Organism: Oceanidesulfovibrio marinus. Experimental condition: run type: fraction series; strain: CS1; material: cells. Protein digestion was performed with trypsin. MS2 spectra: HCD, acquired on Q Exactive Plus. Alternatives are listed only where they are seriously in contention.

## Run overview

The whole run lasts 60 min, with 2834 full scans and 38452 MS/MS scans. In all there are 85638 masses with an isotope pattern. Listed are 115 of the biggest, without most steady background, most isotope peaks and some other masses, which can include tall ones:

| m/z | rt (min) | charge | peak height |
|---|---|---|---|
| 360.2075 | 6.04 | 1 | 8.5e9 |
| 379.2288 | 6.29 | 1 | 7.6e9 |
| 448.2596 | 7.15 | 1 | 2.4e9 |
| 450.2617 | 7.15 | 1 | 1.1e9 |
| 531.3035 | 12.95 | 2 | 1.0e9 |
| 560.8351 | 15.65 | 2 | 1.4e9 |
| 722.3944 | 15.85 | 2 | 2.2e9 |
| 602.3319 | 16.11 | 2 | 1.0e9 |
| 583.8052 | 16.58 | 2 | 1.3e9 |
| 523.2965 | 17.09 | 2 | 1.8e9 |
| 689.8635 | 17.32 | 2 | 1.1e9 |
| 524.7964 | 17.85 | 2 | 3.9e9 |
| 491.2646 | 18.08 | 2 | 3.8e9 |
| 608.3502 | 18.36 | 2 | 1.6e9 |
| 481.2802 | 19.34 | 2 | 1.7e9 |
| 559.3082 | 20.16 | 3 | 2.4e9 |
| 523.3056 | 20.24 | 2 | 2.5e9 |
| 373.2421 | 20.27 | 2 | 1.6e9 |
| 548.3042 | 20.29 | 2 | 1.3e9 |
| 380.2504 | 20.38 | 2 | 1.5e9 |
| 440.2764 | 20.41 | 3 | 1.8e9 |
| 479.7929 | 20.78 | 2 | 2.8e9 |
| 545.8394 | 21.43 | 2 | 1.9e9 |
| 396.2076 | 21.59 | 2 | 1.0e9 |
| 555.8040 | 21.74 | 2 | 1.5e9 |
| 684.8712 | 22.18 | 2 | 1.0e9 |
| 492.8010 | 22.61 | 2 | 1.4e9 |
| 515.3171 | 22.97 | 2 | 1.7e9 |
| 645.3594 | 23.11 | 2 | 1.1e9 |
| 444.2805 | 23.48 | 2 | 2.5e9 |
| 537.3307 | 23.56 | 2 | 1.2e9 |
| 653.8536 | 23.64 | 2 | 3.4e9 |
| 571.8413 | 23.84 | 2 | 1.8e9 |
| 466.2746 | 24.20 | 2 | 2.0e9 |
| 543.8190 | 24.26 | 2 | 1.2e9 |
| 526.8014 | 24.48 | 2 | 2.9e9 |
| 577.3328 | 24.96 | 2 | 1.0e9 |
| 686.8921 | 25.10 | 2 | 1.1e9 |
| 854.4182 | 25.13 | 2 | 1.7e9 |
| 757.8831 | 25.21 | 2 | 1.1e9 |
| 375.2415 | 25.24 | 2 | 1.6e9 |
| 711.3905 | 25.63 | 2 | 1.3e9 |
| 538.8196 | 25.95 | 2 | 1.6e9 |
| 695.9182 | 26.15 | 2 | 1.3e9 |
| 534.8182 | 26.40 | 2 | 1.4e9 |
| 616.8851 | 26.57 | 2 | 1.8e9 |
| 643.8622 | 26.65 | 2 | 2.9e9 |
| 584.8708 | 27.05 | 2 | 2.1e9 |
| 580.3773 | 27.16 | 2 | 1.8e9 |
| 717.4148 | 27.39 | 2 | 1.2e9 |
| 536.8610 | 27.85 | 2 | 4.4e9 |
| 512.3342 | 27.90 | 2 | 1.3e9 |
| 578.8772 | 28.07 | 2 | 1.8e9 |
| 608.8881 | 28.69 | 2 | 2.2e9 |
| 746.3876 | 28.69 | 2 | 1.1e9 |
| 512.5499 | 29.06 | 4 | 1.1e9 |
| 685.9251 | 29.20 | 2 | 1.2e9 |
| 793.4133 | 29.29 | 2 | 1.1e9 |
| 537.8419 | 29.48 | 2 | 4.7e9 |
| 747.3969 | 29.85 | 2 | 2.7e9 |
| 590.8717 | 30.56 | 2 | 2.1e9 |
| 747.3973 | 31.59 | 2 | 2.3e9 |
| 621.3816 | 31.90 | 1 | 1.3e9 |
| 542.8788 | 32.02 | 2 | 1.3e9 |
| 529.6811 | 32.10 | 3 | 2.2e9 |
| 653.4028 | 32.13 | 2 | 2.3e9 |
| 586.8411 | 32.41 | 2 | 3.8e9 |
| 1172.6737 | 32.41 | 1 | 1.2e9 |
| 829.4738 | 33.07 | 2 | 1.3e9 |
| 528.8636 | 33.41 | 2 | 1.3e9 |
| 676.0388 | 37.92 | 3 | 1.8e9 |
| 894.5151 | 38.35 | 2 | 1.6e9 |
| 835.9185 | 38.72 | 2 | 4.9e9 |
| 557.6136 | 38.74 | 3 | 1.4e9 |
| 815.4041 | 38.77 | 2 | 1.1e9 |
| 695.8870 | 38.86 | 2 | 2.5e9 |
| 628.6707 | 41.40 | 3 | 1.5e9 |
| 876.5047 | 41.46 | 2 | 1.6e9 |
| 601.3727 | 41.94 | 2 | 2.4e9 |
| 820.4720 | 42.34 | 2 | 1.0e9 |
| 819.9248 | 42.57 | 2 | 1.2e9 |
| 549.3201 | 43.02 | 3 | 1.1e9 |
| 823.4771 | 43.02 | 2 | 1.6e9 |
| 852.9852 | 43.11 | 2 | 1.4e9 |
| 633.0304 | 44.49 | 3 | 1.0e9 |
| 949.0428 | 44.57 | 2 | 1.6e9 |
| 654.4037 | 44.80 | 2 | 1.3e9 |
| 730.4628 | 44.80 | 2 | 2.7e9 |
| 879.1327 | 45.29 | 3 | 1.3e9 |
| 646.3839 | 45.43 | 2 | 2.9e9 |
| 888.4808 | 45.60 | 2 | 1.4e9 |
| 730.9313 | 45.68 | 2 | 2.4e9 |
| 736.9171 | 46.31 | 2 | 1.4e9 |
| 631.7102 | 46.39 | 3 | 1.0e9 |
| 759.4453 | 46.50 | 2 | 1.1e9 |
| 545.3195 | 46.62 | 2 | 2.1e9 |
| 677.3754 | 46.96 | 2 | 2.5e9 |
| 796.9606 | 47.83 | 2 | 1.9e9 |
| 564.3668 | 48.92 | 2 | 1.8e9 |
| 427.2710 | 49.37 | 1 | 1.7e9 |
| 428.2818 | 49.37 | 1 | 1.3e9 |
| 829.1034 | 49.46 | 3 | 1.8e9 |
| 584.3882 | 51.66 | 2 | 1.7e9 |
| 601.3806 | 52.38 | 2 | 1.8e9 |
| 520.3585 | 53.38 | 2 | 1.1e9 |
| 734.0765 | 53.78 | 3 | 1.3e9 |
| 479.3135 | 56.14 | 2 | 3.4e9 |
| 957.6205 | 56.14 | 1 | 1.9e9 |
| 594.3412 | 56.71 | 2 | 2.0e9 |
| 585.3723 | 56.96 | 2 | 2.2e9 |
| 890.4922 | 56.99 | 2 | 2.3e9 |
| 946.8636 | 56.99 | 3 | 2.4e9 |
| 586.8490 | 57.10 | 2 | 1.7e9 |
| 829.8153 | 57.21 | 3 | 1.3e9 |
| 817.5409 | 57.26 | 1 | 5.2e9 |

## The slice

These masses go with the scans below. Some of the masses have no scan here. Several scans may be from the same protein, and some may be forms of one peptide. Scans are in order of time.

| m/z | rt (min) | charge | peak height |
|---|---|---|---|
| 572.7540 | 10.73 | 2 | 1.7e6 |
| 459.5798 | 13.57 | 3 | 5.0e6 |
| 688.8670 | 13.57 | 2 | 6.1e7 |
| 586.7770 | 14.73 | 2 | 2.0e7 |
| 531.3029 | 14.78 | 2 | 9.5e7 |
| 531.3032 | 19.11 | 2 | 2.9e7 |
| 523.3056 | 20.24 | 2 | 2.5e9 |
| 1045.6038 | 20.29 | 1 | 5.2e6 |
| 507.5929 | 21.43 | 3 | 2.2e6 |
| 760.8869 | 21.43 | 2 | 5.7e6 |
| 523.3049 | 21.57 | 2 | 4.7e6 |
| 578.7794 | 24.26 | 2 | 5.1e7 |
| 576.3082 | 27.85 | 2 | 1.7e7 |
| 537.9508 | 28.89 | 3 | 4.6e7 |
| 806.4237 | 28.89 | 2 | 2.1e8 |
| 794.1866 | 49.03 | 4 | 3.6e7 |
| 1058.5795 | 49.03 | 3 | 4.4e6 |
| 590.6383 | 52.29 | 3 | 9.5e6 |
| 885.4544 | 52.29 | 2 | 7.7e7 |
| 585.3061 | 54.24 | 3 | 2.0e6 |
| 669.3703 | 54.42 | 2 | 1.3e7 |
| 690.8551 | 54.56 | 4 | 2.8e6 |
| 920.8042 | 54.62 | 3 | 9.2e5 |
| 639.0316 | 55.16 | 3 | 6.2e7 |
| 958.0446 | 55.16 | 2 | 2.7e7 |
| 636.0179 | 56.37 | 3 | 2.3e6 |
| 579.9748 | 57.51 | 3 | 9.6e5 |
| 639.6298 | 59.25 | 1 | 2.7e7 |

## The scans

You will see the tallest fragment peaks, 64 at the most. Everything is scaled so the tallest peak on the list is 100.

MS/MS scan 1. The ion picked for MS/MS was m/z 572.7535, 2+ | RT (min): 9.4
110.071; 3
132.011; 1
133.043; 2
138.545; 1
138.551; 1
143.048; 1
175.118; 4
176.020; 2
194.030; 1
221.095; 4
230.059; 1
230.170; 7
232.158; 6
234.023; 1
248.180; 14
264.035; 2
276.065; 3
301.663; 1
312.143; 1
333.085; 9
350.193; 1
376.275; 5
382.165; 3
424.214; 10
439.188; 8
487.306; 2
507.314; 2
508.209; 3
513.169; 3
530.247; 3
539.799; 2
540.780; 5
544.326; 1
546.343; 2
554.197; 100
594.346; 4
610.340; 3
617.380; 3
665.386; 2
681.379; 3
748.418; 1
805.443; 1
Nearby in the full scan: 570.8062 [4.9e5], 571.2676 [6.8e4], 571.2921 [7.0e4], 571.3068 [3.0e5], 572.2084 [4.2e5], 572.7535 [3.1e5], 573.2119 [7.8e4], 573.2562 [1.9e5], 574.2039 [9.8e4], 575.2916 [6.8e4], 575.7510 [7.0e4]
Possible sequences:
1. C(cam)DGM(ox)ASMK(tmt) 85%
Source protein: sulfate adenylyltransferase (sat, A0A6P1ZKR7)
Annotated peaks:
376.28 → y1
507.31 → y2
594.35 → y3
665.39 → y4
276.07 → b2
333.09 → b3
748.42 → y5-CH4SO
805.44 → y6-CH4SO
133.04 → a1
230.17 → cleaved tag

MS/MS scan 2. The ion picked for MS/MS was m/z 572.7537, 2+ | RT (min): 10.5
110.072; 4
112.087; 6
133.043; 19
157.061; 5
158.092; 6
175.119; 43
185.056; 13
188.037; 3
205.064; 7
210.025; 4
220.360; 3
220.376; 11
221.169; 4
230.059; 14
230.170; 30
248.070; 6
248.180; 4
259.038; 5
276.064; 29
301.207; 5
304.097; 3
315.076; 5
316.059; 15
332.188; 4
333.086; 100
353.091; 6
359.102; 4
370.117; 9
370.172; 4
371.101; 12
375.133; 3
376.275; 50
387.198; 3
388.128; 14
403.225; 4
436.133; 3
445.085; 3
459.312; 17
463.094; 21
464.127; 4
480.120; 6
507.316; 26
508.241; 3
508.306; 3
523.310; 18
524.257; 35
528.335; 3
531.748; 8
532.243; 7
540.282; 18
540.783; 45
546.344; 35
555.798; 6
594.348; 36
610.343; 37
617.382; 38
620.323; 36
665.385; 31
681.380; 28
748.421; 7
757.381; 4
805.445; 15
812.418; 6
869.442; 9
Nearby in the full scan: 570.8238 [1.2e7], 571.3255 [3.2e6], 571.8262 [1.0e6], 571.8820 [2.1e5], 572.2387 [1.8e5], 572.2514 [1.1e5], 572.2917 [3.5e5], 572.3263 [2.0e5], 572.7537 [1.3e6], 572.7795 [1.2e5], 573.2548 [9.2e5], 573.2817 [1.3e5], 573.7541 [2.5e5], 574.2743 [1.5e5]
Same precursor as scan 1. Recurring here: that scan's b2, b3, y1, y2, y3 and y4.
Possible sequences:
1. C(cam)DGM(ox)ASMK(tmt) 60%
2. C(cam)DGMASM(ox)K(tmt) 40%
Too few site-determining ions to place the modification firmly.
Source protein: sulfate adenylyltransferase (sat, A0A6P1ZKR7)
Annotated peaks under the best match:
376.28 → y1
507.32 → y2
594.35 → y3
665.39 → y4
812.42 → y5
869.44 → y6
276.06 → b2
333.09 → b3
480.12 → b4
748.42 → y5-CH4SO
805.45 → y6-CH4SO
315.08 → b3-H2O
133.04 → a1
248.07 → a2
230.17 → cleaved tag

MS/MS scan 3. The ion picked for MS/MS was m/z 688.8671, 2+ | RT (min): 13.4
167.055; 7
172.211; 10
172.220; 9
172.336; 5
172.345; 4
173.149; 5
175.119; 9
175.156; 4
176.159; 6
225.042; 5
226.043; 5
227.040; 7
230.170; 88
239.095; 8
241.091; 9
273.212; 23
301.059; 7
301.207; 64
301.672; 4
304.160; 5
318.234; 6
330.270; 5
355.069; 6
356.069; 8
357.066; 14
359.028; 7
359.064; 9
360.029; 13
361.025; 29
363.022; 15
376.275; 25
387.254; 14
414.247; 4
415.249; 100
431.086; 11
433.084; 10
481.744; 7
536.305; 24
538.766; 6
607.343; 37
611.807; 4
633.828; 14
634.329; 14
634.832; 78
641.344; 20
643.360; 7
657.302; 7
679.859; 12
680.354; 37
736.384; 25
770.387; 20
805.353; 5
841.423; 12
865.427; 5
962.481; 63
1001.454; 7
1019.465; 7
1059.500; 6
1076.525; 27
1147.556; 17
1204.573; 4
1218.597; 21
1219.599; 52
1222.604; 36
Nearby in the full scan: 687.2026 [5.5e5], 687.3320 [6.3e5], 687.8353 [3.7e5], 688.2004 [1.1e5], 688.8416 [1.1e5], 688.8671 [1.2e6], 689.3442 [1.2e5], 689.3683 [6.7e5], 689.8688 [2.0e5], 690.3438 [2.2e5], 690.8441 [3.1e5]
Possible sequences:
1. (tmt)-ANPEEAC(cam)K(tmt) 99%
Source protein: sulfate adenylyltransferase (sat, A0A6P1ZKR7)
Annotated peaks:
376.28 → y1
536.31 → y2
607.34 → y3
736.38 → y4
865.43 → y5
962.48 → y6
481.74 → y6++
1076.53 → y7
538.77 → y7++
301.21 → b1
415.25 → b2
641.34 → b4
770.39 → b5
841.42 → b6
1001.45 → b7
1059.50 → y7-NH3
273.21 → a1
387.25 → a2
679.86 → precursor-H2O++
680.35 → precursor-NH3++
230.17 → cleaved tag

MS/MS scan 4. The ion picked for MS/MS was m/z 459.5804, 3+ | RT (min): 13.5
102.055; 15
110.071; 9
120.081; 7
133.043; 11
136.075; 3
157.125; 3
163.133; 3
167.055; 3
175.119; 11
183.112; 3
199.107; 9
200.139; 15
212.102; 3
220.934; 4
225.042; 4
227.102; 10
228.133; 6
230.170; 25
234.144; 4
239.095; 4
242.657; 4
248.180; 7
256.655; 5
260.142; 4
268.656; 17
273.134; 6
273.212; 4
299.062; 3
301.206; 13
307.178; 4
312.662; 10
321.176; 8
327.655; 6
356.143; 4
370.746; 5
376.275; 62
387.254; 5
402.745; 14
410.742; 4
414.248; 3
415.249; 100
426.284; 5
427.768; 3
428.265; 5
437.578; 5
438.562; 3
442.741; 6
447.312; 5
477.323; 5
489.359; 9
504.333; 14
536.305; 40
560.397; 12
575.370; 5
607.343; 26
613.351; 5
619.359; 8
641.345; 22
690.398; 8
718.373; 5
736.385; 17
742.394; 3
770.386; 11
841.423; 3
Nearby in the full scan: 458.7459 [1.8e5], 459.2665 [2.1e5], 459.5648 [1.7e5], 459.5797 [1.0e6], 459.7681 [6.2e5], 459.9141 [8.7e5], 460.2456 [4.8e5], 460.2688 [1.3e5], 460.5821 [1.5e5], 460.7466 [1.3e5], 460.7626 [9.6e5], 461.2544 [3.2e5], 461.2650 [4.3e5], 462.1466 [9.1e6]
Same neutral mass as scan 3, at another charge and at about the same time. Recurring here: scan 3's b2, b4, b5, b6, y1, y2, y3 and y4.
Possible sequences:
1. (tmt)-ANPEEAC(cam)K(tmt) 99%
Source protein: sulfate adenylyltransferase (sat, A0A6P1ZKR7)
Annotated peaks:
376.28 → y1
536.31 → y2
268.66 → y2++
607.34 → y3
736.39 → y4
301.21 → b1
415.25 → b2
641.35 → b4
770.39 → b5
841.42 → b6
260.14 → y2-NH3++
718.37 → y4-H2O
273.21 → a1
387.25 → a2
613.35 → a4
742.39 → a5
199.11 → internal PE-CO
212.10 → internal NP
227.10 → internal PE
356.14 → internal PEE
102.06 → imm E
133.04 → imm C(cam)
230.17 → cleaved tag

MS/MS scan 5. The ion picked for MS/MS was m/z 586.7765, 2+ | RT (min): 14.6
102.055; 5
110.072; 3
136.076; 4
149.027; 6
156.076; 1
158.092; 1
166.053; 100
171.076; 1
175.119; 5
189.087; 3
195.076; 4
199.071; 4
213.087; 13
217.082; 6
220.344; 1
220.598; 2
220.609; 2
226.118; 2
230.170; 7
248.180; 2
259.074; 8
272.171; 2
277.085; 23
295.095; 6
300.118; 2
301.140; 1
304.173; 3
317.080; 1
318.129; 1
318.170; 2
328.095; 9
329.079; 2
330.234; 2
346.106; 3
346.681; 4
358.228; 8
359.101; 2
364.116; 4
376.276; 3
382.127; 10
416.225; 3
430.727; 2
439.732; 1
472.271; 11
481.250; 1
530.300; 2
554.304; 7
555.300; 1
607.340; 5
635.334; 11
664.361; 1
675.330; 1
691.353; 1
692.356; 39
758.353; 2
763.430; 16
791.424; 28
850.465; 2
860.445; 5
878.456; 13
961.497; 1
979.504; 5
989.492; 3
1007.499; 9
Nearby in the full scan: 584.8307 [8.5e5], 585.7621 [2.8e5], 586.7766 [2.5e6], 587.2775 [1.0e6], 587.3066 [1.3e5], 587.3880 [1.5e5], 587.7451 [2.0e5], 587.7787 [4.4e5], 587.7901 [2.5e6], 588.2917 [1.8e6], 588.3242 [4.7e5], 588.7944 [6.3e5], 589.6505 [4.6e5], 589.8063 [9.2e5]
Possible sequences:
1. (tmt)-QNYGVSEM(ox) 99%
Source protein: sulfate adenylyltransferase (sat, A0A6P1ZKR7)
Annotated peaks:
166.05 → y1
295.10 → y2
382.13 → y3
358.23 → b1
472.27 → b2
635.33 → b3
692.36 → b4
791.42 → b5
878.46 → b6
1007.50 → b7
277.09 → y2-H2O
318.13 → y3-CH4SO
364.12 → y3-H2O
675.33 → b4-NH3
860.45 → b6-H2O
989.49 → b7-H2O
330.23 → a1
607.34 → a3
664.36 → a4
763.43 → a5
850.47 → a6
979.50 → a7
189.09 → internal SE-CO
199.07 → internal SE-H2O
217.08 → internal SE
102.06 → imm E
136.08 → imm Y
230.17 → cleaved tag

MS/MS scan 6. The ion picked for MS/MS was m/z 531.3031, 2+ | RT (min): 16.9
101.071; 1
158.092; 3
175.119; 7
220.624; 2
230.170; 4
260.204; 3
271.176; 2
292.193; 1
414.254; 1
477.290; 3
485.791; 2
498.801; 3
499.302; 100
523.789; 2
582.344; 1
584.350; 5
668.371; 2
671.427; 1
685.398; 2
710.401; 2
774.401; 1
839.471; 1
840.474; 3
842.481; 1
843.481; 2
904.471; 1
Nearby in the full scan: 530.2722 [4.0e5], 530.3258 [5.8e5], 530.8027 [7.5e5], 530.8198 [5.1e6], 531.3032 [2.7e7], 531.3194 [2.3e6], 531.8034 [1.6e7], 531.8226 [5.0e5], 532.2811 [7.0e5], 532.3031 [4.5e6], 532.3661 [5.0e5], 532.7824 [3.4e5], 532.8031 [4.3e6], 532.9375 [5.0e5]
Possible sequences:
1. (tmt)-M(ox)TPAQIR 90%
Source protein: sulfate adenylyltransferase (sat, A0A6P1ZKR7)
Annotated peaks:
175.12 → y1
584.35 → y5
685.40 → y6
774.40 → b5
158.09 → y1-NH3
271.18 → y2-NH3
668.37 → y6-NH3
414.25 → b2-CH4SO
582.34 → b4-CH4SO
710.40 → b5-CH4SO
499.30 → precursor-CH4SO++
101.07 → imm Q
230.17 → cleaved tag

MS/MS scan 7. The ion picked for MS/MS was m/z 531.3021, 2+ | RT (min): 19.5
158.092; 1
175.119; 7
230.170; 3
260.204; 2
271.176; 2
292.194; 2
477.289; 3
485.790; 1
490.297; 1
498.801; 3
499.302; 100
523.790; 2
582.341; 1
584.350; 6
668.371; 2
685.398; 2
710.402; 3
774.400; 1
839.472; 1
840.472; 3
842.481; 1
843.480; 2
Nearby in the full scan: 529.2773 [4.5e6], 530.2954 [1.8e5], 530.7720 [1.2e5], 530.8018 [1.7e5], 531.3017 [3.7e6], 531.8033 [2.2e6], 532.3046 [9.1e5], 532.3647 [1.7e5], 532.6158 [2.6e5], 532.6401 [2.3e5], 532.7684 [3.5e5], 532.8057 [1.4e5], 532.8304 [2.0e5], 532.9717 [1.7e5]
The same precursor as scan 6, but 3 min later. Shared peaks include that scan's b5, y1, y5 and y6.
Possible sequences:
1. (tmt)-M(ox)TPAQIR 90%
Source protein: sulfate adenylyltransferase (sat, A0A6P1ZKR7)
Annotated peaks:
175.12 → y1
584.35 → y5
685.40 → y6
774.40 → b5
158.09 → y1-NH3
271.18 → y2-NH3
668.37 → y6-NH3
582.34 → b4-CH4SO
710.40 → b5-CH4SO
499.30 → precursor-CH4SO++
230.17 → cleaved tag

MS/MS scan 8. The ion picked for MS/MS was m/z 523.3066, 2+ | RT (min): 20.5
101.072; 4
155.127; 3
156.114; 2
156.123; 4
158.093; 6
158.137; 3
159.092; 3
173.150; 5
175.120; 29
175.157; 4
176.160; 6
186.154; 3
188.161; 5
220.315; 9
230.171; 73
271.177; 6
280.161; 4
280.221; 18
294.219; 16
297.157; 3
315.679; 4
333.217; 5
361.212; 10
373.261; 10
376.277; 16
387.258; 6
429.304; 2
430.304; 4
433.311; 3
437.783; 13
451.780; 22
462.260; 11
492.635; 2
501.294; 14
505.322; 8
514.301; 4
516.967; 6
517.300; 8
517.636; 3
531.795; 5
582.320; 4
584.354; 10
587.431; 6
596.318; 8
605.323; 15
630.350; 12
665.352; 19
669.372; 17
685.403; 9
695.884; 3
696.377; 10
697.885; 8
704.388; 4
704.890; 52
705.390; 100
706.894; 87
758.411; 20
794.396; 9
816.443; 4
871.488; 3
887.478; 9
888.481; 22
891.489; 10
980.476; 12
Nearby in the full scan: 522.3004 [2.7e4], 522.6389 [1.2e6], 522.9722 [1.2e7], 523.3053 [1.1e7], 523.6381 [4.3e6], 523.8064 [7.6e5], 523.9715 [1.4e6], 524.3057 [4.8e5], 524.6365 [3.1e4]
Compared with scan 7, this peptide measures about 15.99 Da lighter. Recurring here: scan 7's y1, y5 and y6. Moved by the same mass: that scan's b5 to 758.41.
Possible sequences:
1. (tmt)-MTPAQIR 98%
Source protein: sulfate adenylyltransferase (sat, A0A6P1ZKR7)
Annotated peaks:
175.12 → y1
584.35 → y5
685.40 → y6
361.21 → b1
462.26 → b2
630.35 → b4
758.41 → b5
871.49 → b6
158.09 → y1-NH3
271.18 → y2-NH3
333.22 → a1
514.30 → precursor-H2O++
101.07 → imm Q
230.17 → cleaved tag

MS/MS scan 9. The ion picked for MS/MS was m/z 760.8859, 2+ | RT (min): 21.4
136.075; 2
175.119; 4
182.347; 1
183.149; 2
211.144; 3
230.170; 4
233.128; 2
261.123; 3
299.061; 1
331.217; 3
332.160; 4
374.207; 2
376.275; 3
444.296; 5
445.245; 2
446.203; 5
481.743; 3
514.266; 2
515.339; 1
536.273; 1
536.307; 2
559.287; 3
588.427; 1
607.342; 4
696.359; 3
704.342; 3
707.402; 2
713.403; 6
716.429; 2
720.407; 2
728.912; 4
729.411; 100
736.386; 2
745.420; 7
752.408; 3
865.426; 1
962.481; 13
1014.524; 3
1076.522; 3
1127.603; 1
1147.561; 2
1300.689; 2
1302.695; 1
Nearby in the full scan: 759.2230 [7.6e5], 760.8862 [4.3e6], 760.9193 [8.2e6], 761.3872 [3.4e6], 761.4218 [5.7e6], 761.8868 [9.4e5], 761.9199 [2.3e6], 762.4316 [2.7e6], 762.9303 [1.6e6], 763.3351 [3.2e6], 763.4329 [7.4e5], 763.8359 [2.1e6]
Compared with scan 3, this peptide measures about 144.04 Da heavier. Shared peaks include that scan's y1, y2, y3, y4, y5, y6, y6++ and y7. Moved by the same mass: scan 3's b1 to 445.25 (b4 here), b2 to 559.29 (b5 here).
Possible sequences:
1. IPYANPEEAC(cam)K(tmt) 99%
Source protein: sulfate adenylyltransferase (sat, A0A6P1ZKR7)
Annotated peaks:
376.28 → y1
536.31 → y2
607.34 → y3
736.39 → y4
865.43 → y5
962.48 → y6
481.74 → y6++
1076.52 → y7
1147.56 → y8
704.34 → y10++
211.14 → b2
374.21 → b3
445.25 → b4
559.29 → b5
183.15 → a2
332.16 → internal PYA
446.20 → internal PYAN
136.08 → imm Y
230.17 → cleaved tag

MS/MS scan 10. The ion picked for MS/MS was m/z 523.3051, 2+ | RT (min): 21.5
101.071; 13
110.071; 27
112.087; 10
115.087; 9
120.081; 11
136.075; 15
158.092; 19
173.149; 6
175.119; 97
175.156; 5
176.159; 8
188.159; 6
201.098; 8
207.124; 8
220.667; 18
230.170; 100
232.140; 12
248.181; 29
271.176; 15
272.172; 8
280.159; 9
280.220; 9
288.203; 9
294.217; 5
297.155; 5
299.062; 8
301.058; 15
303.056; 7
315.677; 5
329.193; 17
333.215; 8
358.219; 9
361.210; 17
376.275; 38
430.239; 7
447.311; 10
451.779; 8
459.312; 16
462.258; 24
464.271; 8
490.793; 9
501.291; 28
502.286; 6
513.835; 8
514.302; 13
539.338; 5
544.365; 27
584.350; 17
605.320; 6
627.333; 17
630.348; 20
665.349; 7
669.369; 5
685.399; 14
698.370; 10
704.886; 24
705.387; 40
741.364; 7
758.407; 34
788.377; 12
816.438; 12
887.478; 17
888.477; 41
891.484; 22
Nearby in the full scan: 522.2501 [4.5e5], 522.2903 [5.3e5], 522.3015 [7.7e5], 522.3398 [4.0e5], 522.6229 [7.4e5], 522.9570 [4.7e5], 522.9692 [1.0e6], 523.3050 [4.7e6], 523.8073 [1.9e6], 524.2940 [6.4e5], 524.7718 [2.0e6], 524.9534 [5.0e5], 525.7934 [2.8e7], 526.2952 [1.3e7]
Same precursor as scan 8. Shared peaks include that scan's b1, b2, b4, b5, y1, y5 and y6.
Possible sequences:
1. (tmt)-MTPAQIR 95%
Source protein: sulfate adenylyltransferase (sat, A0A6P1ZKR7)
Annotated peaks:
175.12 → y1
288.20 → y2
584.35 → y5
685.40 → y6
361.21 → b1
462.26 → b2
630.35 → b4
758.41 → b5
158.09 → y1-NH3
271.18 → y2-NH3
333.22 → a1
514.30 → precursor-H2O++
297.16 → internal PAQ
101.07 → imm Q
112.09 → imm R-NH3
230.17 → cleaved tag

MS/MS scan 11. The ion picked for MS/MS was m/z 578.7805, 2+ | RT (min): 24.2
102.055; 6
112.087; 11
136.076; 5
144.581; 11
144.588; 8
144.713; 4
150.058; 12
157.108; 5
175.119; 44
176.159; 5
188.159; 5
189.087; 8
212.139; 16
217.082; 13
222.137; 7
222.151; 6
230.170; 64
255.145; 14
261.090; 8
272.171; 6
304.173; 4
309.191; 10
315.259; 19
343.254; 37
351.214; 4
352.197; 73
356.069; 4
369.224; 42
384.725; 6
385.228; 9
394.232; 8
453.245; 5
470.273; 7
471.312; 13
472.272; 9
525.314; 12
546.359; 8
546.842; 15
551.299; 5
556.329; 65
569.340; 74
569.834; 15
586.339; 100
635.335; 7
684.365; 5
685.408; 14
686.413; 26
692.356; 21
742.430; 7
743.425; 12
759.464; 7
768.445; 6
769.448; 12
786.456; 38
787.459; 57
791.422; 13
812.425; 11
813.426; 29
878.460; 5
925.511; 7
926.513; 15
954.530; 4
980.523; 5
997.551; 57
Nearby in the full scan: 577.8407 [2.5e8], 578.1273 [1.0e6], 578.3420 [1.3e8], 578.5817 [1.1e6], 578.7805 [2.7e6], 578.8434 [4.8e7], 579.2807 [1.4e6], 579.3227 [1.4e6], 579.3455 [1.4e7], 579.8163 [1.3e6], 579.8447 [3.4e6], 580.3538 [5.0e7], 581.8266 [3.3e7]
Compared with scan 5, the neutral mass is about 15.99 Da lighter. Shared peaks include that scan's b2, b3, b4, b5 and b6. Shifted by that mass: that scan's y1 to 150.06.
Possible sequences:
1. (tmt)-QNYGVSEM 80%
Source protein: sulfate adenylyltransferase (sat, A0A6P1ZKR7), if the peptide is right
Annotated peaks:
150.06 → y1
472.27 → b2
635.34 → b3
692.36 → b4
791.42 → b5
878.46 → b6
261.09 → y2-H2O
102.06 → imm E
136.08 → imm Y
230.17 → cleaved tag

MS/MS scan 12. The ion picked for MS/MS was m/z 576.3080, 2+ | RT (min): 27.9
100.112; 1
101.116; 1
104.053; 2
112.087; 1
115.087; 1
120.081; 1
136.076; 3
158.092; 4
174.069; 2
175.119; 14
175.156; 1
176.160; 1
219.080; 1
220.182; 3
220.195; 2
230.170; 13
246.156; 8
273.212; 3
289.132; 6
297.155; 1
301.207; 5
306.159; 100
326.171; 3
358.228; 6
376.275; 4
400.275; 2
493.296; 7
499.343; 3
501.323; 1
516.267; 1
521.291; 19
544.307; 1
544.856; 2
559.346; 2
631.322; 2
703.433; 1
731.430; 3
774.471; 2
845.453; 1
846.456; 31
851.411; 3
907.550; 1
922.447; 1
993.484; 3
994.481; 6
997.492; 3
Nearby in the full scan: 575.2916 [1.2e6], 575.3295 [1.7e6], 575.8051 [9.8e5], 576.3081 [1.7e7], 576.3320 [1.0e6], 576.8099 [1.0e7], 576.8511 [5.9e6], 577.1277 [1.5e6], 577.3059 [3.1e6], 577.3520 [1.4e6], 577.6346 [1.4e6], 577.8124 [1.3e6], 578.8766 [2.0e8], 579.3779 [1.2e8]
Possible sequences:
1. (tmt)-AGYPLDMR 99%
Source protein: sulfate adenylyltransferase (sat, A0A6P1ZKR7)
Annotated peaks:
175.12 → y1
306.16 → y2
631.32 → y5
851.41 → y7
301.21 → b1
358.23 → b2
521.29 → b3
731.43 → b5
846.46 → b6
158.09 → y1-NH3
289.13 → y2-NH3
273.21 → a1
493.30 → a3
703.43 → a5
326.17 → internal PLD
104.05 → imm M
112.09 → imm R-NH3
136.08 → imm Y
230.17 → cleaved tag

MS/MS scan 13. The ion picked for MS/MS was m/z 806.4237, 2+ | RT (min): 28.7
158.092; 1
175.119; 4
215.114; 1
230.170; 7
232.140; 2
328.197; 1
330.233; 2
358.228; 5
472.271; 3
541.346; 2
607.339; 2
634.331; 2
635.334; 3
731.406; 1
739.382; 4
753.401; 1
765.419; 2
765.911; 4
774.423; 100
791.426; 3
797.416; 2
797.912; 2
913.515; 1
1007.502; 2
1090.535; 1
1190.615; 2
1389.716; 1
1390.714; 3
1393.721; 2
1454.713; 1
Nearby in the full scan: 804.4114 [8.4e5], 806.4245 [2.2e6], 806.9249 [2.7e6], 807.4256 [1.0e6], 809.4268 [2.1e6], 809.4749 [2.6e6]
Compared with scan 5, this peptide measures about 439.29 Da heavier. The peaks in common include that scan's b1, b2, b3, b5 and b7.
Possible sequences:
1. (tmt)-QNYGVSEM(ox)LIGR 99%
Source protein: sulfate adenylyltransferase (sat, A0A6P1ZKR7)
Annotated peaks:
175.12 → y1
232.14 → y2
358.23 → b1
472.27 → b2
635.33 → b3
791.43 → b5
1007.50 → b7
158.09 → y1-NH3
215.11 → y2-NH3
328.20 → y3-NH3
541.35 → y5-CH4SO
913.52 → y9-CH4SO
1190.62 → y11-CH4SO
1090.54 → b8-CH4SO
330.23 → a1
607.34 → a3
774.42 → precursor-CH4SO++
797.42 → precursor-H2O++
797.91 → precursor-NH3++
230.17 → cleaved tag

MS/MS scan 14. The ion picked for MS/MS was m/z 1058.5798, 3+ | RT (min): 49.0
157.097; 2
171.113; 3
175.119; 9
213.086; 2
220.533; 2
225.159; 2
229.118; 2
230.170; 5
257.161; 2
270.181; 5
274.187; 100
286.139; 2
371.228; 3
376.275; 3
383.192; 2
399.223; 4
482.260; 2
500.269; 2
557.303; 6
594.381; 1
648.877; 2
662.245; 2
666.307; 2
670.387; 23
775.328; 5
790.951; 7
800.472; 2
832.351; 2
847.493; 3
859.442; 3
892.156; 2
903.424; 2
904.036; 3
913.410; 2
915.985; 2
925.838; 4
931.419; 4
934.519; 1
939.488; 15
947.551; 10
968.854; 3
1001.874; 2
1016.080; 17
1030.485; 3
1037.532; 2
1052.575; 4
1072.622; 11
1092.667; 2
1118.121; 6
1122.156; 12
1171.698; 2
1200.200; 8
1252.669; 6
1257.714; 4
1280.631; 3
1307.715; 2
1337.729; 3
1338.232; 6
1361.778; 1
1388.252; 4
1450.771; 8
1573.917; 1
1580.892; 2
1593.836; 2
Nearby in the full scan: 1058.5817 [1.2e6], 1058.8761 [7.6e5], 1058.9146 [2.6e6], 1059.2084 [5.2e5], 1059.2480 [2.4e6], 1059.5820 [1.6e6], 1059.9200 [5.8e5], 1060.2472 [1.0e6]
Possible sequences:
1. LGVETC(cam)DGVVIHSLIGNLK(tmt)PGDIPADVR 99%
Source protein: sulfate adenylyltransferase (sat, A0A6P1ZKR7)
Annotated peaks:
175.12 → y1
274.19 → y2
557.30 → y5
670.39 → y6
939.49 → y9
648.88 → y10++
1580.89 → y13
790.95 → y13++
847.49 → y14++
904.04 → y15++
947.55 → y16++
1016.08 → y17++
1072.62 → y18++
1122.16 → y19++
1171.70 → y20++
1200.20 → y21++
1257.71 → y22++
1337.73 → y23++
1388.25 → y24++
968.85 → y25+++
1001.87 → y26+++
171.11 → b2
270.18 → b3
399.22 → b4
500.27 → b5
775.33 → b7
832.35 → b8
931.42 → b9
1030.49 → b10
1280.63 → b12
1593.84 → b15
1118.12 → b19++
1252.67 → b22++
1450.77 → b26++
257.16 → y2-NH3
482.26 → b5-H2O
913.41 → b9-H2O
371.23 → a4
903.42 → a9
1052.58 → precursor-H2O+++
157.10 → internal GV
229.12 → internal VE
286.14 → internal GVE
383.19 → internal PGDI
230.17 → cleaved tag
1338.23 → y23++ isotope

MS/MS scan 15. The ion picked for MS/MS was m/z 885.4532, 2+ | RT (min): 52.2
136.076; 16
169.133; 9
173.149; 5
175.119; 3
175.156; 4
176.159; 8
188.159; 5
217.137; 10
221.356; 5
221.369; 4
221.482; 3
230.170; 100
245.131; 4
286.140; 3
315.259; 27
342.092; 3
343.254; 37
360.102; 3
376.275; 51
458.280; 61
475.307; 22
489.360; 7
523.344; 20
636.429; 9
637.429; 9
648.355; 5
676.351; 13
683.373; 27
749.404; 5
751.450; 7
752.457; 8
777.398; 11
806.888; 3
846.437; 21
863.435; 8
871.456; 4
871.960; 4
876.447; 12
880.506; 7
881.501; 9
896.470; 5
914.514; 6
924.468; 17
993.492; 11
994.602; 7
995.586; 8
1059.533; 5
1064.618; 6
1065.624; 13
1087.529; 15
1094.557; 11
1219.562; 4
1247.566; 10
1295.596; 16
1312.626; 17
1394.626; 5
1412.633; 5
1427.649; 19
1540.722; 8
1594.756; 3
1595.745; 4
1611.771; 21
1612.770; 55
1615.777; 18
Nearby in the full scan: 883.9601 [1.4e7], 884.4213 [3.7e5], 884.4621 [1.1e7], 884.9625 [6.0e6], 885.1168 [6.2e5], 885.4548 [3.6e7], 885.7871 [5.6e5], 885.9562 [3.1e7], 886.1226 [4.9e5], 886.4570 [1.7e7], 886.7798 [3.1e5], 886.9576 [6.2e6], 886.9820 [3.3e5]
Possible sequences:
1. (tmt)-IDW(diox)TFYC(cam)FK(tmt) 90%
Source protein: sulfate adenylyltransferase (sat, A0A6P1ZKR7)
Annotated peaks:
376.28 → y1
523.34 → y2
683.37 → y3
846.44 → y4
1094.56 → y6
1312.63 → y7
1427.65 → y8
343.25 → b1
458.28 → b2
676.35 → b3
777.40 → b4
924.47 → b5
1087.53 → b6
1247.57 → b7
1394.63 → b8
1295.60 → y7-NH3
315.26 → a1
648.36 → a3
749.40 → a4
896.47 → a5
1059.53 → a6
1219.56 → a7
876.45 → precursor-H2O++
136.08 → imm Y
230.17 → cleaved tag

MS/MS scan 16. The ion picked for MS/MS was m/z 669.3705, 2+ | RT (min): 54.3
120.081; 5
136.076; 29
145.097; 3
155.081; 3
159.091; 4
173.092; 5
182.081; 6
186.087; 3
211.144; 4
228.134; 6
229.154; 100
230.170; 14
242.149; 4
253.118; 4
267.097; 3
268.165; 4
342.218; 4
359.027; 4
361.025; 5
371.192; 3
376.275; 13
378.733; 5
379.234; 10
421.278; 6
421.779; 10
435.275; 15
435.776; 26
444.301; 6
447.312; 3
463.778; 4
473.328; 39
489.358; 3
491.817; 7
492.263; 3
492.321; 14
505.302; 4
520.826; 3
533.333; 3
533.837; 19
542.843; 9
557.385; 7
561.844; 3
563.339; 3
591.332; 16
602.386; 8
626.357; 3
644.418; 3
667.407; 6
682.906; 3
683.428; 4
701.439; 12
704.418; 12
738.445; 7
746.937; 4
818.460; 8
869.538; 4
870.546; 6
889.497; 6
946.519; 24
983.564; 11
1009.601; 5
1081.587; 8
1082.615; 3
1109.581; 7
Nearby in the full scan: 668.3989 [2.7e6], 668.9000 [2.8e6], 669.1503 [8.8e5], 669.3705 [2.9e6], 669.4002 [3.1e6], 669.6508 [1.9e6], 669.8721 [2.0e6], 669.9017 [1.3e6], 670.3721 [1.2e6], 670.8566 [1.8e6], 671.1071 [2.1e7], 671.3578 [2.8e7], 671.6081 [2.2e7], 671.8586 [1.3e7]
Possible sequences:
1. (tmt)-DFVINAGYPL 99%
Source protein: sulfate adenylyltransferase (sat, A0A6P1ZKR7)
Annotated peaks:
229.15 → y2
492.26 → b2
591.33 → b3
704.42 → b4
818.46 → b5
889.50 → b6
946.52 → b7
1109.58 → b8
211.14 → y2-H2O
563.34 → a3
1081.59 → a8
120.08 → imm F
136.08 → imm Y
230.17 → cleaved tag

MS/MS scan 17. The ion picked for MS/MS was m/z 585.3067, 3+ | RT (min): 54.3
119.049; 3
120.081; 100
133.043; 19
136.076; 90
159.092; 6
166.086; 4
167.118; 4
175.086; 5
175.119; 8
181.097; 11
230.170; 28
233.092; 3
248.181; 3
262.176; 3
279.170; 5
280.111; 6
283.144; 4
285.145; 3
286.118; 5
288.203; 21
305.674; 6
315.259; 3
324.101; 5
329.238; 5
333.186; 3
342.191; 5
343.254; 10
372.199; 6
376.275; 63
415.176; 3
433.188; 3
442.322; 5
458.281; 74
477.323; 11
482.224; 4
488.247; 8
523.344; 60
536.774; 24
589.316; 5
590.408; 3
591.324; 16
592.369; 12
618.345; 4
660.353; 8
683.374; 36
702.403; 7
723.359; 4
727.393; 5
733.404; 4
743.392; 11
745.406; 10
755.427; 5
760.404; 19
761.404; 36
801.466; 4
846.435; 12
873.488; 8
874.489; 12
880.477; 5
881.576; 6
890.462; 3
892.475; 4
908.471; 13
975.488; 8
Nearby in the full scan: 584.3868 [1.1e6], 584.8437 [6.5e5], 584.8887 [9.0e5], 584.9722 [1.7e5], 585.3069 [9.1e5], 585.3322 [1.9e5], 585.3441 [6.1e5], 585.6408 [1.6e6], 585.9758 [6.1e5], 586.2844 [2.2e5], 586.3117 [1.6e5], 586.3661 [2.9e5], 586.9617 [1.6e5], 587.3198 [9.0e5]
Relative to scan 15, the neutral mass is about 15.99 Da lighter. Shared peaks include scan 15's b1, b2, y1, y2, y3 and y4. Shifted by that mass: that scan's b3 to 660.35, b4 to 761.40, b5 to 908.47.
Possible sequences:
1. (tmt)-IDW(ox)TFYC(cam)FK(tmt) 90%
Source protein: sulfate adenylyltransferase (sat, A0A6P1ZKR7)
Annotated peaks:
376.28 → y1
523.34 → y2
262.18 → y2++
683.37 → y3
342.19 → y3++
846.44 → y4
343.25 → b1
458.28 → b2
660.35 → b3
761.40 → b4
908.47 → b5
743.39 → b4-H2O
890.46 → b5-H2O
315.26 → a1
733.40 → a4
880.48 → a5
324.10 → internal YC(cam)
120.08 → imm F
133.04 → imm C(cam)
136.08 → imm Y
159.09 → imm W
230.17 → cleaved tag

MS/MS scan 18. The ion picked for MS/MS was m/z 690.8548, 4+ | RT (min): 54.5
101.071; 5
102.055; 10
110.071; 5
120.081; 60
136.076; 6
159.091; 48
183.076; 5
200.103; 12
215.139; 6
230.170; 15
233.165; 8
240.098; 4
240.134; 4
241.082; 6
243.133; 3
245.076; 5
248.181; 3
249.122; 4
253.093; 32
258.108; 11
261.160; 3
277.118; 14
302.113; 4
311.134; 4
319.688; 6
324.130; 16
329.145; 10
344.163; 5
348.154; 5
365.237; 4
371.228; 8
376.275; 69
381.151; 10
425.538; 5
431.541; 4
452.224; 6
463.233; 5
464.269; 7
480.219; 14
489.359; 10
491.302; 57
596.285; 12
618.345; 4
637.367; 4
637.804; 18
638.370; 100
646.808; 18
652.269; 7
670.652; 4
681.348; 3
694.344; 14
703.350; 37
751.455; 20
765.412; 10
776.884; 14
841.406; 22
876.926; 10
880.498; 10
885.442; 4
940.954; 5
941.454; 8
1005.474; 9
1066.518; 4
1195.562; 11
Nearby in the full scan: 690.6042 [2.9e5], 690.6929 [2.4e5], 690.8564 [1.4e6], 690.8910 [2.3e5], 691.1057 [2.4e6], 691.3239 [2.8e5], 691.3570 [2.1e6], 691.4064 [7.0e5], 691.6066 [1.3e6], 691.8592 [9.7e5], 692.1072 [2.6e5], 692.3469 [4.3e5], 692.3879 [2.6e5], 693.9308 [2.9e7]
Possible sequences:
1. (tmt)-DHAGVGDFYTLFEAQEIFDK(tmt) 99%
Source protein: sulfate adenylyltransferase (sat, A0A6P1ZKR7)
Annotated peaks:
376.28 → y1
491.30 → y2
638.37 → y3
319.69 → y3++
751.46 → y4
880.50 → y5
596.29 → b9++
646.81 → b10++
703.35 → b11++
776.88 → b12++
841.41 → b13++
876.93 → b14++
940.95 → b15++
1005.47 → b16++
637.80 → b10-H2O++
694.34 → b11-H2O++
200.10 → internal AQ
215.14 → internal TL
233.17 → internal LF-CO
240.10 → internal QE-H2O
243.13 → internal EI
249.12 → internal FE-CO
258.11 → internal QE
261.16 → internal LF
277.12 → internal FE
311.13 → internal EAQ-H2O
329.15 → internal EAQ
348.15 → internal FEA
101.07 → imm Q
102.06 → imm E
110.07 → imm H
120.08 → imm F
136.08 → imm Y
230.17 → cleaved tag
941.45 → b15++ isotope

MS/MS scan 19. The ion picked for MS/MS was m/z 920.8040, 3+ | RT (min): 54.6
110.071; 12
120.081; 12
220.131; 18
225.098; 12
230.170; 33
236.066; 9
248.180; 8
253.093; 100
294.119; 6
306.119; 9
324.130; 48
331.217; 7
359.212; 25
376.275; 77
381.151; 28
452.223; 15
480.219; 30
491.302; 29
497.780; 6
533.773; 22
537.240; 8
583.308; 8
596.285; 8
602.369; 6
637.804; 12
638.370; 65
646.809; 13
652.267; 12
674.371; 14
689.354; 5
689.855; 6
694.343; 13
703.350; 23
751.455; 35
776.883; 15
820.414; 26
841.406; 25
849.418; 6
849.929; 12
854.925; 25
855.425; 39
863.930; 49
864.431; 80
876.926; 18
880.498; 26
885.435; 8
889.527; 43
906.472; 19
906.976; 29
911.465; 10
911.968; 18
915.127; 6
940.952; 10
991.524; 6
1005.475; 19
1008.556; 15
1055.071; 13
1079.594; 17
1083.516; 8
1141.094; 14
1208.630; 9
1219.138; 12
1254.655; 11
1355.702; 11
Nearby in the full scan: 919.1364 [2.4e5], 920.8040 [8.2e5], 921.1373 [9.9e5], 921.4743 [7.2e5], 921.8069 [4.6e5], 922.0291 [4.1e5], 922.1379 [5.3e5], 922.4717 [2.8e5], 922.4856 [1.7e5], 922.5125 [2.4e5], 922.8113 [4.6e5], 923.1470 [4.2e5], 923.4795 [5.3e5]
Same neutral mass as scan 18, in a different charge state and at about the same time. The peaks in common include that scan's b14++, b15++, b16++, y1, y2, y3, y4 and y5.
Possible sequences:
1. (tmt)-DHAGVGDFYTLFEAQEIFDK(tmt) 99%
Source protein: sulfate adenylyltransferase (sat, A0A6P1ZKR7)
Annotated peaks:
376.28 → y1
491.30 → y2
638.37 → y3
751.46 → y4
880.50 → y5
1008.56 → y6
1079.59 → y7
1208.63 → y8
1355.70 → y9
596.29 → b9++
646.81 → b10++
703.35 → b11++
776.88 → b12++
841.41 → b13++
876.93 → b14++
940.95 → b15++
1005.48 → b16++
991.52 → y6-NH3
637.80 → b10-H2O++
694.34 → b11-H2O++
915.13 → precursor-NH3+++
110.07 → imm H
120.08 → imm F
230.17 → cleaved tag

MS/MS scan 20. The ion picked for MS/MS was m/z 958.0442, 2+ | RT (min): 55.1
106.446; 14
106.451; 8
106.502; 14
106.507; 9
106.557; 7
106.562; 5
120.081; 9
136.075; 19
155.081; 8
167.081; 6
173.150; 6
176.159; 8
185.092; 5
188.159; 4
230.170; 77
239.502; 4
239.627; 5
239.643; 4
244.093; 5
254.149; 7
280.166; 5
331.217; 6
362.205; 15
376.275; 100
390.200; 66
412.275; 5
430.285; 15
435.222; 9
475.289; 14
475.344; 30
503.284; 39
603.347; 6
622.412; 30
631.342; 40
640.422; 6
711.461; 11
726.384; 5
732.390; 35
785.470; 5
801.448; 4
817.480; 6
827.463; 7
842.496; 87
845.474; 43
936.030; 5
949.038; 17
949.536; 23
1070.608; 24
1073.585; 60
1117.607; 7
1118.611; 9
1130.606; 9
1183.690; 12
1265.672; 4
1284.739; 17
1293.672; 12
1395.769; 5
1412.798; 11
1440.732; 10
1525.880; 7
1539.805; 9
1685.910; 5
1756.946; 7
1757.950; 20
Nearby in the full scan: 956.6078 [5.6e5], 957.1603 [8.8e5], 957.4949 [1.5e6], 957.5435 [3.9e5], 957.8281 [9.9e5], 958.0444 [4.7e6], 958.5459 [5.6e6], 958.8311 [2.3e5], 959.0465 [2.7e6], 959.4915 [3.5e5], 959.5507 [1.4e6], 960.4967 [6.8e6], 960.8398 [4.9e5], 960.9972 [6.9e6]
Possible sequences:
1. (tmt)-C(cam)IQTLIDGYFVK(tmt) 99%
Source protein: sulfate adenylyltransferase (sat, A0A6P1ZKR7)
Annotated peaks:
376.28 → y1
475.34 → y2
622.41 → y3
785.47 → y4
842.50 → y5
1070.61 → y7
1183.69 → y8
1284.74 → y9
1412.80 → y10
1525.88 → y11
390.20 → b1
503.28 → b2
631.34 → b3
732.39 → b4
845.47 → b5
1073.59 → b7
1130.61 → b8
1293.67 → b9
1440.73 → b10
1539.81 → b11
1395.77 → y10-NH3
827.46 → b5-H2O
362.21 → a1
475.29 → a2
603.35 → a3
817.48 → a5
1265.67 → a9
949.04 → precursor-H2O++
949.54 → precursor-NH3++
120.08 → imm F
136.08 → imm Y
230.17 → cleaved tag

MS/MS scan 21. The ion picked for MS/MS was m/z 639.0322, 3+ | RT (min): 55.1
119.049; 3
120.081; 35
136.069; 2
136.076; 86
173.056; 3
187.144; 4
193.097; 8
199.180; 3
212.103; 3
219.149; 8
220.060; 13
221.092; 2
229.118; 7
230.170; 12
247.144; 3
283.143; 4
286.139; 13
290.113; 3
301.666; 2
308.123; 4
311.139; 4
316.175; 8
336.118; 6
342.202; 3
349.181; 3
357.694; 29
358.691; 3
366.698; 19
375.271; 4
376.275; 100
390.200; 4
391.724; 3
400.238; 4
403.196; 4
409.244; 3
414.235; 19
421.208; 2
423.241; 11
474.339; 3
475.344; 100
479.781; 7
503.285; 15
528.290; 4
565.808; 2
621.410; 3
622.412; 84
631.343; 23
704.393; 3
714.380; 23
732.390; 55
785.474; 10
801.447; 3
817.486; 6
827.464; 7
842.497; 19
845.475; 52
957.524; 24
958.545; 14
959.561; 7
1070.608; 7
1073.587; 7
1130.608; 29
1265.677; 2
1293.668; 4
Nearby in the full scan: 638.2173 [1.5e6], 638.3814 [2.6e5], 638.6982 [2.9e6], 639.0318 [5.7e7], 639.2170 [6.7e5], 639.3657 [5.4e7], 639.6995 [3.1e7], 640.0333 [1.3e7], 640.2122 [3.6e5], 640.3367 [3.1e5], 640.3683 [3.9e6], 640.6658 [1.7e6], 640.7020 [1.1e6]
The same neutral mass as scan 20, at another charge and at about the same time. Recurring here: scan 20's b8, b9, y1, y2, y3, y4, y5 and y7.
Possible sequences:
1. (tmt)-C(cam)IQTLIDGYFVK(tmt) 99%
Source protein: sulfate adenylyltransferase (sat, A0A6P1ZKR7)
Annotated peaks:
376.28 → y1
475.34 → y2
622.41 → y3
785.47 → y4
842.50 → y5
957.52 → y6
1070.61 → y7
390.20 → b1
503.29 → b2
631.34 → b3
732.39 → b4
845.48 → b5
1073.59 → b7
1130.61 → b8
1293.67 → b9
714.38 → b4-H2O
827.46 → b5-H2O
704.39 → a4
1265.68 → a9
173.06 → internal DG
193.10 → internal GY-CO
219.15 → internal FV-CO
221.09 → internal GY
229.12 → internal ID
247.14 → internal FV
283.14 → internal YF-CO
286.14 → internal IDG
311.14 → internal YF
336.12 → internal DGY
342.20 → internal LID
120.08 → imm F
136.08 → imm Y
230.17 → cleaved tag

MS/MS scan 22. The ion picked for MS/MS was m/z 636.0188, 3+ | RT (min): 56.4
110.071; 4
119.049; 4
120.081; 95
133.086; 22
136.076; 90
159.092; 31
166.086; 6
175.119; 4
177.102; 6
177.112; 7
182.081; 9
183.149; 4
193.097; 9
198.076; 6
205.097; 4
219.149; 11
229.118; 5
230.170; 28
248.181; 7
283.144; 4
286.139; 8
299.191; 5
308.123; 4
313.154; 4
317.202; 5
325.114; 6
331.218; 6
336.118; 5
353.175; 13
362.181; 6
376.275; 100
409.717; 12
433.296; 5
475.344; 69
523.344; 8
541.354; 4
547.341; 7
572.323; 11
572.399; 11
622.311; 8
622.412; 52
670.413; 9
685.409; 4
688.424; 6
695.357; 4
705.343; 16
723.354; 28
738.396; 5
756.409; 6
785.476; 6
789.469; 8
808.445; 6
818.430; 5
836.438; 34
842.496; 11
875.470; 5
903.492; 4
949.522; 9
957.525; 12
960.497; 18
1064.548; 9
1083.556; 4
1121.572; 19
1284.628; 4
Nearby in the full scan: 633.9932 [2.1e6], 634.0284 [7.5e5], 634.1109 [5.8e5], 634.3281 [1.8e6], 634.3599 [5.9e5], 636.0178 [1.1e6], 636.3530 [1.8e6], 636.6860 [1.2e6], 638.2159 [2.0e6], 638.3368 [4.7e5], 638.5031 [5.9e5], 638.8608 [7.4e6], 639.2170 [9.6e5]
Against scan 20, this peptide measures about 9.04 Da lighter. Recurring here: that scan's y1, y2, y3, y4 and y5. Moved by the same mass: that scan's b3 to 622.31, b4 to 723.35, b5 to 836.44, b7 to 1064.55, b8 to 1121.57.
Possible sequences:
1. (tmt)-C(triox)IQTLIDGYFVK(tmt) 85%
Source protein: sulfate adenylyltransferase (sat, A0A6P1ZKR7)
Annotated peaks:
376.28 → y1
475.34 → y2
622.41 → y3
785.48 → y4
842.50 → y5
957.53 → y6
622.31 → b3
723.35 → b4
836.44 → b5
949.52 → b6
1064.55 → b7
1121.57 → b8
1284.63 → b9
705.34 → b4-H2O
818.43 → b5-H2O
695.36 → a4
808.45 → a5
229.12 → internal ID
286.14 → internal IDG
336.12 → internal DGY
120.08 → imm F
136.08 → imm Y
230.17 → cleaved tag

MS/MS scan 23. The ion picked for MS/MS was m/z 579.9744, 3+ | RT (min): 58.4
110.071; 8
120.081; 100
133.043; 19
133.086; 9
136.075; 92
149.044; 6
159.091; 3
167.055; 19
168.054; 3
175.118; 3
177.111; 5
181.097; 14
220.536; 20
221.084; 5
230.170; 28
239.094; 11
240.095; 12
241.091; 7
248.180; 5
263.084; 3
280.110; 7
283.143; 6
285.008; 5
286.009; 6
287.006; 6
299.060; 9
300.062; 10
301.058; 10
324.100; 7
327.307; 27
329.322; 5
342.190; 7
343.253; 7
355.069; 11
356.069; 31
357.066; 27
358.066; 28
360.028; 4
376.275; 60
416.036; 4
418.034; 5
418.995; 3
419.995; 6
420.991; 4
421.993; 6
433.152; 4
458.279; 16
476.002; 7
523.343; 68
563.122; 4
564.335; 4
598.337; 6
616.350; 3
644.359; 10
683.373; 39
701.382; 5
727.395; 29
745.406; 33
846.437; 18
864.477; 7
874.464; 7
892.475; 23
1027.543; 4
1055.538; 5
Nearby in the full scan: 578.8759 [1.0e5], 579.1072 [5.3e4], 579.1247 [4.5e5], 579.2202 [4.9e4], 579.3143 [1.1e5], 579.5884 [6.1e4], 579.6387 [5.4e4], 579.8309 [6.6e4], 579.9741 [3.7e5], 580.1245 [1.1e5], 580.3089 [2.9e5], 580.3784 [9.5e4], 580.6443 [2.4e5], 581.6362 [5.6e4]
Compared with scan 17, the neutral mass is about 16.00 Da lighter. Recurring here: that scan's b1, b2, y1, y2, y3, y3++ and y4. Moved by the same mass: scan 17's b3 to 644.36, b4 to 745.41, b5 to 892.48.
Possible sequences:
1. (tmt)-IDWTFYC(cam)FK(tmt) 99%
Source protein: sulfate adenylyltransferase (sat, A0A6P1ZKR7)
Annotated peaks:
376.28 → y1
523.34 → y2
683.37 → y3
342.19 → y3++
846.44 → y4
343.25 → b1
458.28 → b2
644.36 → b3
745.41 → b4
892.48 → b5
1055.54 → b6
727.40 → b4-H2O
874.46 → b5-H2O
864.48 → a5
1027.54 → a6
324.10 → internal YC(cam)
120.08 → imm F
133.04 → imm C(cam)
136.08 → imm Y
159.09 → imm W
230.17 → cleaved tag

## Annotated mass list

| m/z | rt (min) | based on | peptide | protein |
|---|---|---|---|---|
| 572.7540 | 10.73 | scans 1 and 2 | C(cam)DGM(ox)ASMK(tmt) | sat |
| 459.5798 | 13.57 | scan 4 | (tmt)-ANPEEAC(cam)K(tmt) | sat |
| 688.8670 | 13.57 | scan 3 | (tmt)-ANPEEAC(cam)K(tmt) | sat |
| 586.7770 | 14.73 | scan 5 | (tmt)-QNYGVSEM(ox) | sat |
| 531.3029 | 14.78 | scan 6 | (tmt)-M(ox)TPAQIR | sat |
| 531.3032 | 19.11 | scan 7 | (tmt)-M(ox)TPAQIR | sat |
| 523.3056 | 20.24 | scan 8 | (tmt)-MTPAQIR | sat |
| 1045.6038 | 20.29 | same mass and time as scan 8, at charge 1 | (tmt)-MTPAQIR | sat |
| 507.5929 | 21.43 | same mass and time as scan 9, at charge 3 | IPYANPEEAC(cam)K(tmt) | sat |
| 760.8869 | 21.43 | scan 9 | IPYANPEEAC(cam)K(tmt) | sat |
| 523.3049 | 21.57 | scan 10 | (tmt)-MTPAQIR | sat |
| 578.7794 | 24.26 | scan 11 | (tmt)-QNYGVSEM (uncertain) | sat, if the peptide is right |
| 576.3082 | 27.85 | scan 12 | (tmt)-AGYPLDMR | sat |
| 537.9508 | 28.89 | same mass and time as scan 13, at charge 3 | (tmt)-QNYGVSEM(ox)LIGR | sat |
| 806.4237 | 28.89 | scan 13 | (tmt)-QNYGVSEM(ox)LIGR | sat |
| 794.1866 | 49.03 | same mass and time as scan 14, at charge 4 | LGVETC(cam)DGVVIHSLIGNLK(tmt)PGDIPADVR | sat |
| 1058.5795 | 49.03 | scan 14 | LGVETC(cam)DGVVIHSLIGNLK(tmt)PGDIPADVR | sat |
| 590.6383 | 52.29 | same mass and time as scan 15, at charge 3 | (tmt)-IDW(diox)TFYC(cam)FK(tmt) | sat |
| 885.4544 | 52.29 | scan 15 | (tmt)-IDW(diox)TFYC(cam)FK(tmt) | sat |
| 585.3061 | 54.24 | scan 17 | (tmt)-IDW(ox)TFYC(cam)FK(tmt) | sat |
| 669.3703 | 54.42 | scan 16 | (tmt)-DFVINAGYPL | sat |
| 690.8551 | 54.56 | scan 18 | (tmt)-DHAGVGDFYTLFEAQEIFDK(tmt) | sat |
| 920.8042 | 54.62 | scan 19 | (tmt)-DHAGVGDFYTLFEAQEIFDK(tmt) | sat |
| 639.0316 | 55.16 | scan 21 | (tmt)-C(cam)IQTLIDGYFVK(tmt) | sat |
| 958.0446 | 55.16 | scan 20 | (tmt)-C(cam)IQTLIDGYFVK(tmt) | sat |
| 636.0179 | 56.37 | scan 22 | (tmt)-C(triox)IQTLIDGYFVK(tmt) | sat |
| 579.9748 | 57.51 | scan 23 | (tmt)-IDWTFYC(cam)FK(tmt) | sat |
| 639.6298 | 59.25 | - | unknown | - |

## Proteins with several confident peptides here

- Scans 1, 2, 3, 4, 5, 6, 7, 8, 9, 10, 12, 13, 14, 15, 16, 17, 18, 19, 20, 21, 22 and 23: 12 peptides of sulfate adenylyltransferase (sat, A0A6P1ZKR7). These scans cover residues 187-193, 223-250, 253-277, 292-334 and 347-363 of its 428 residues. Scan 11 may belong here too.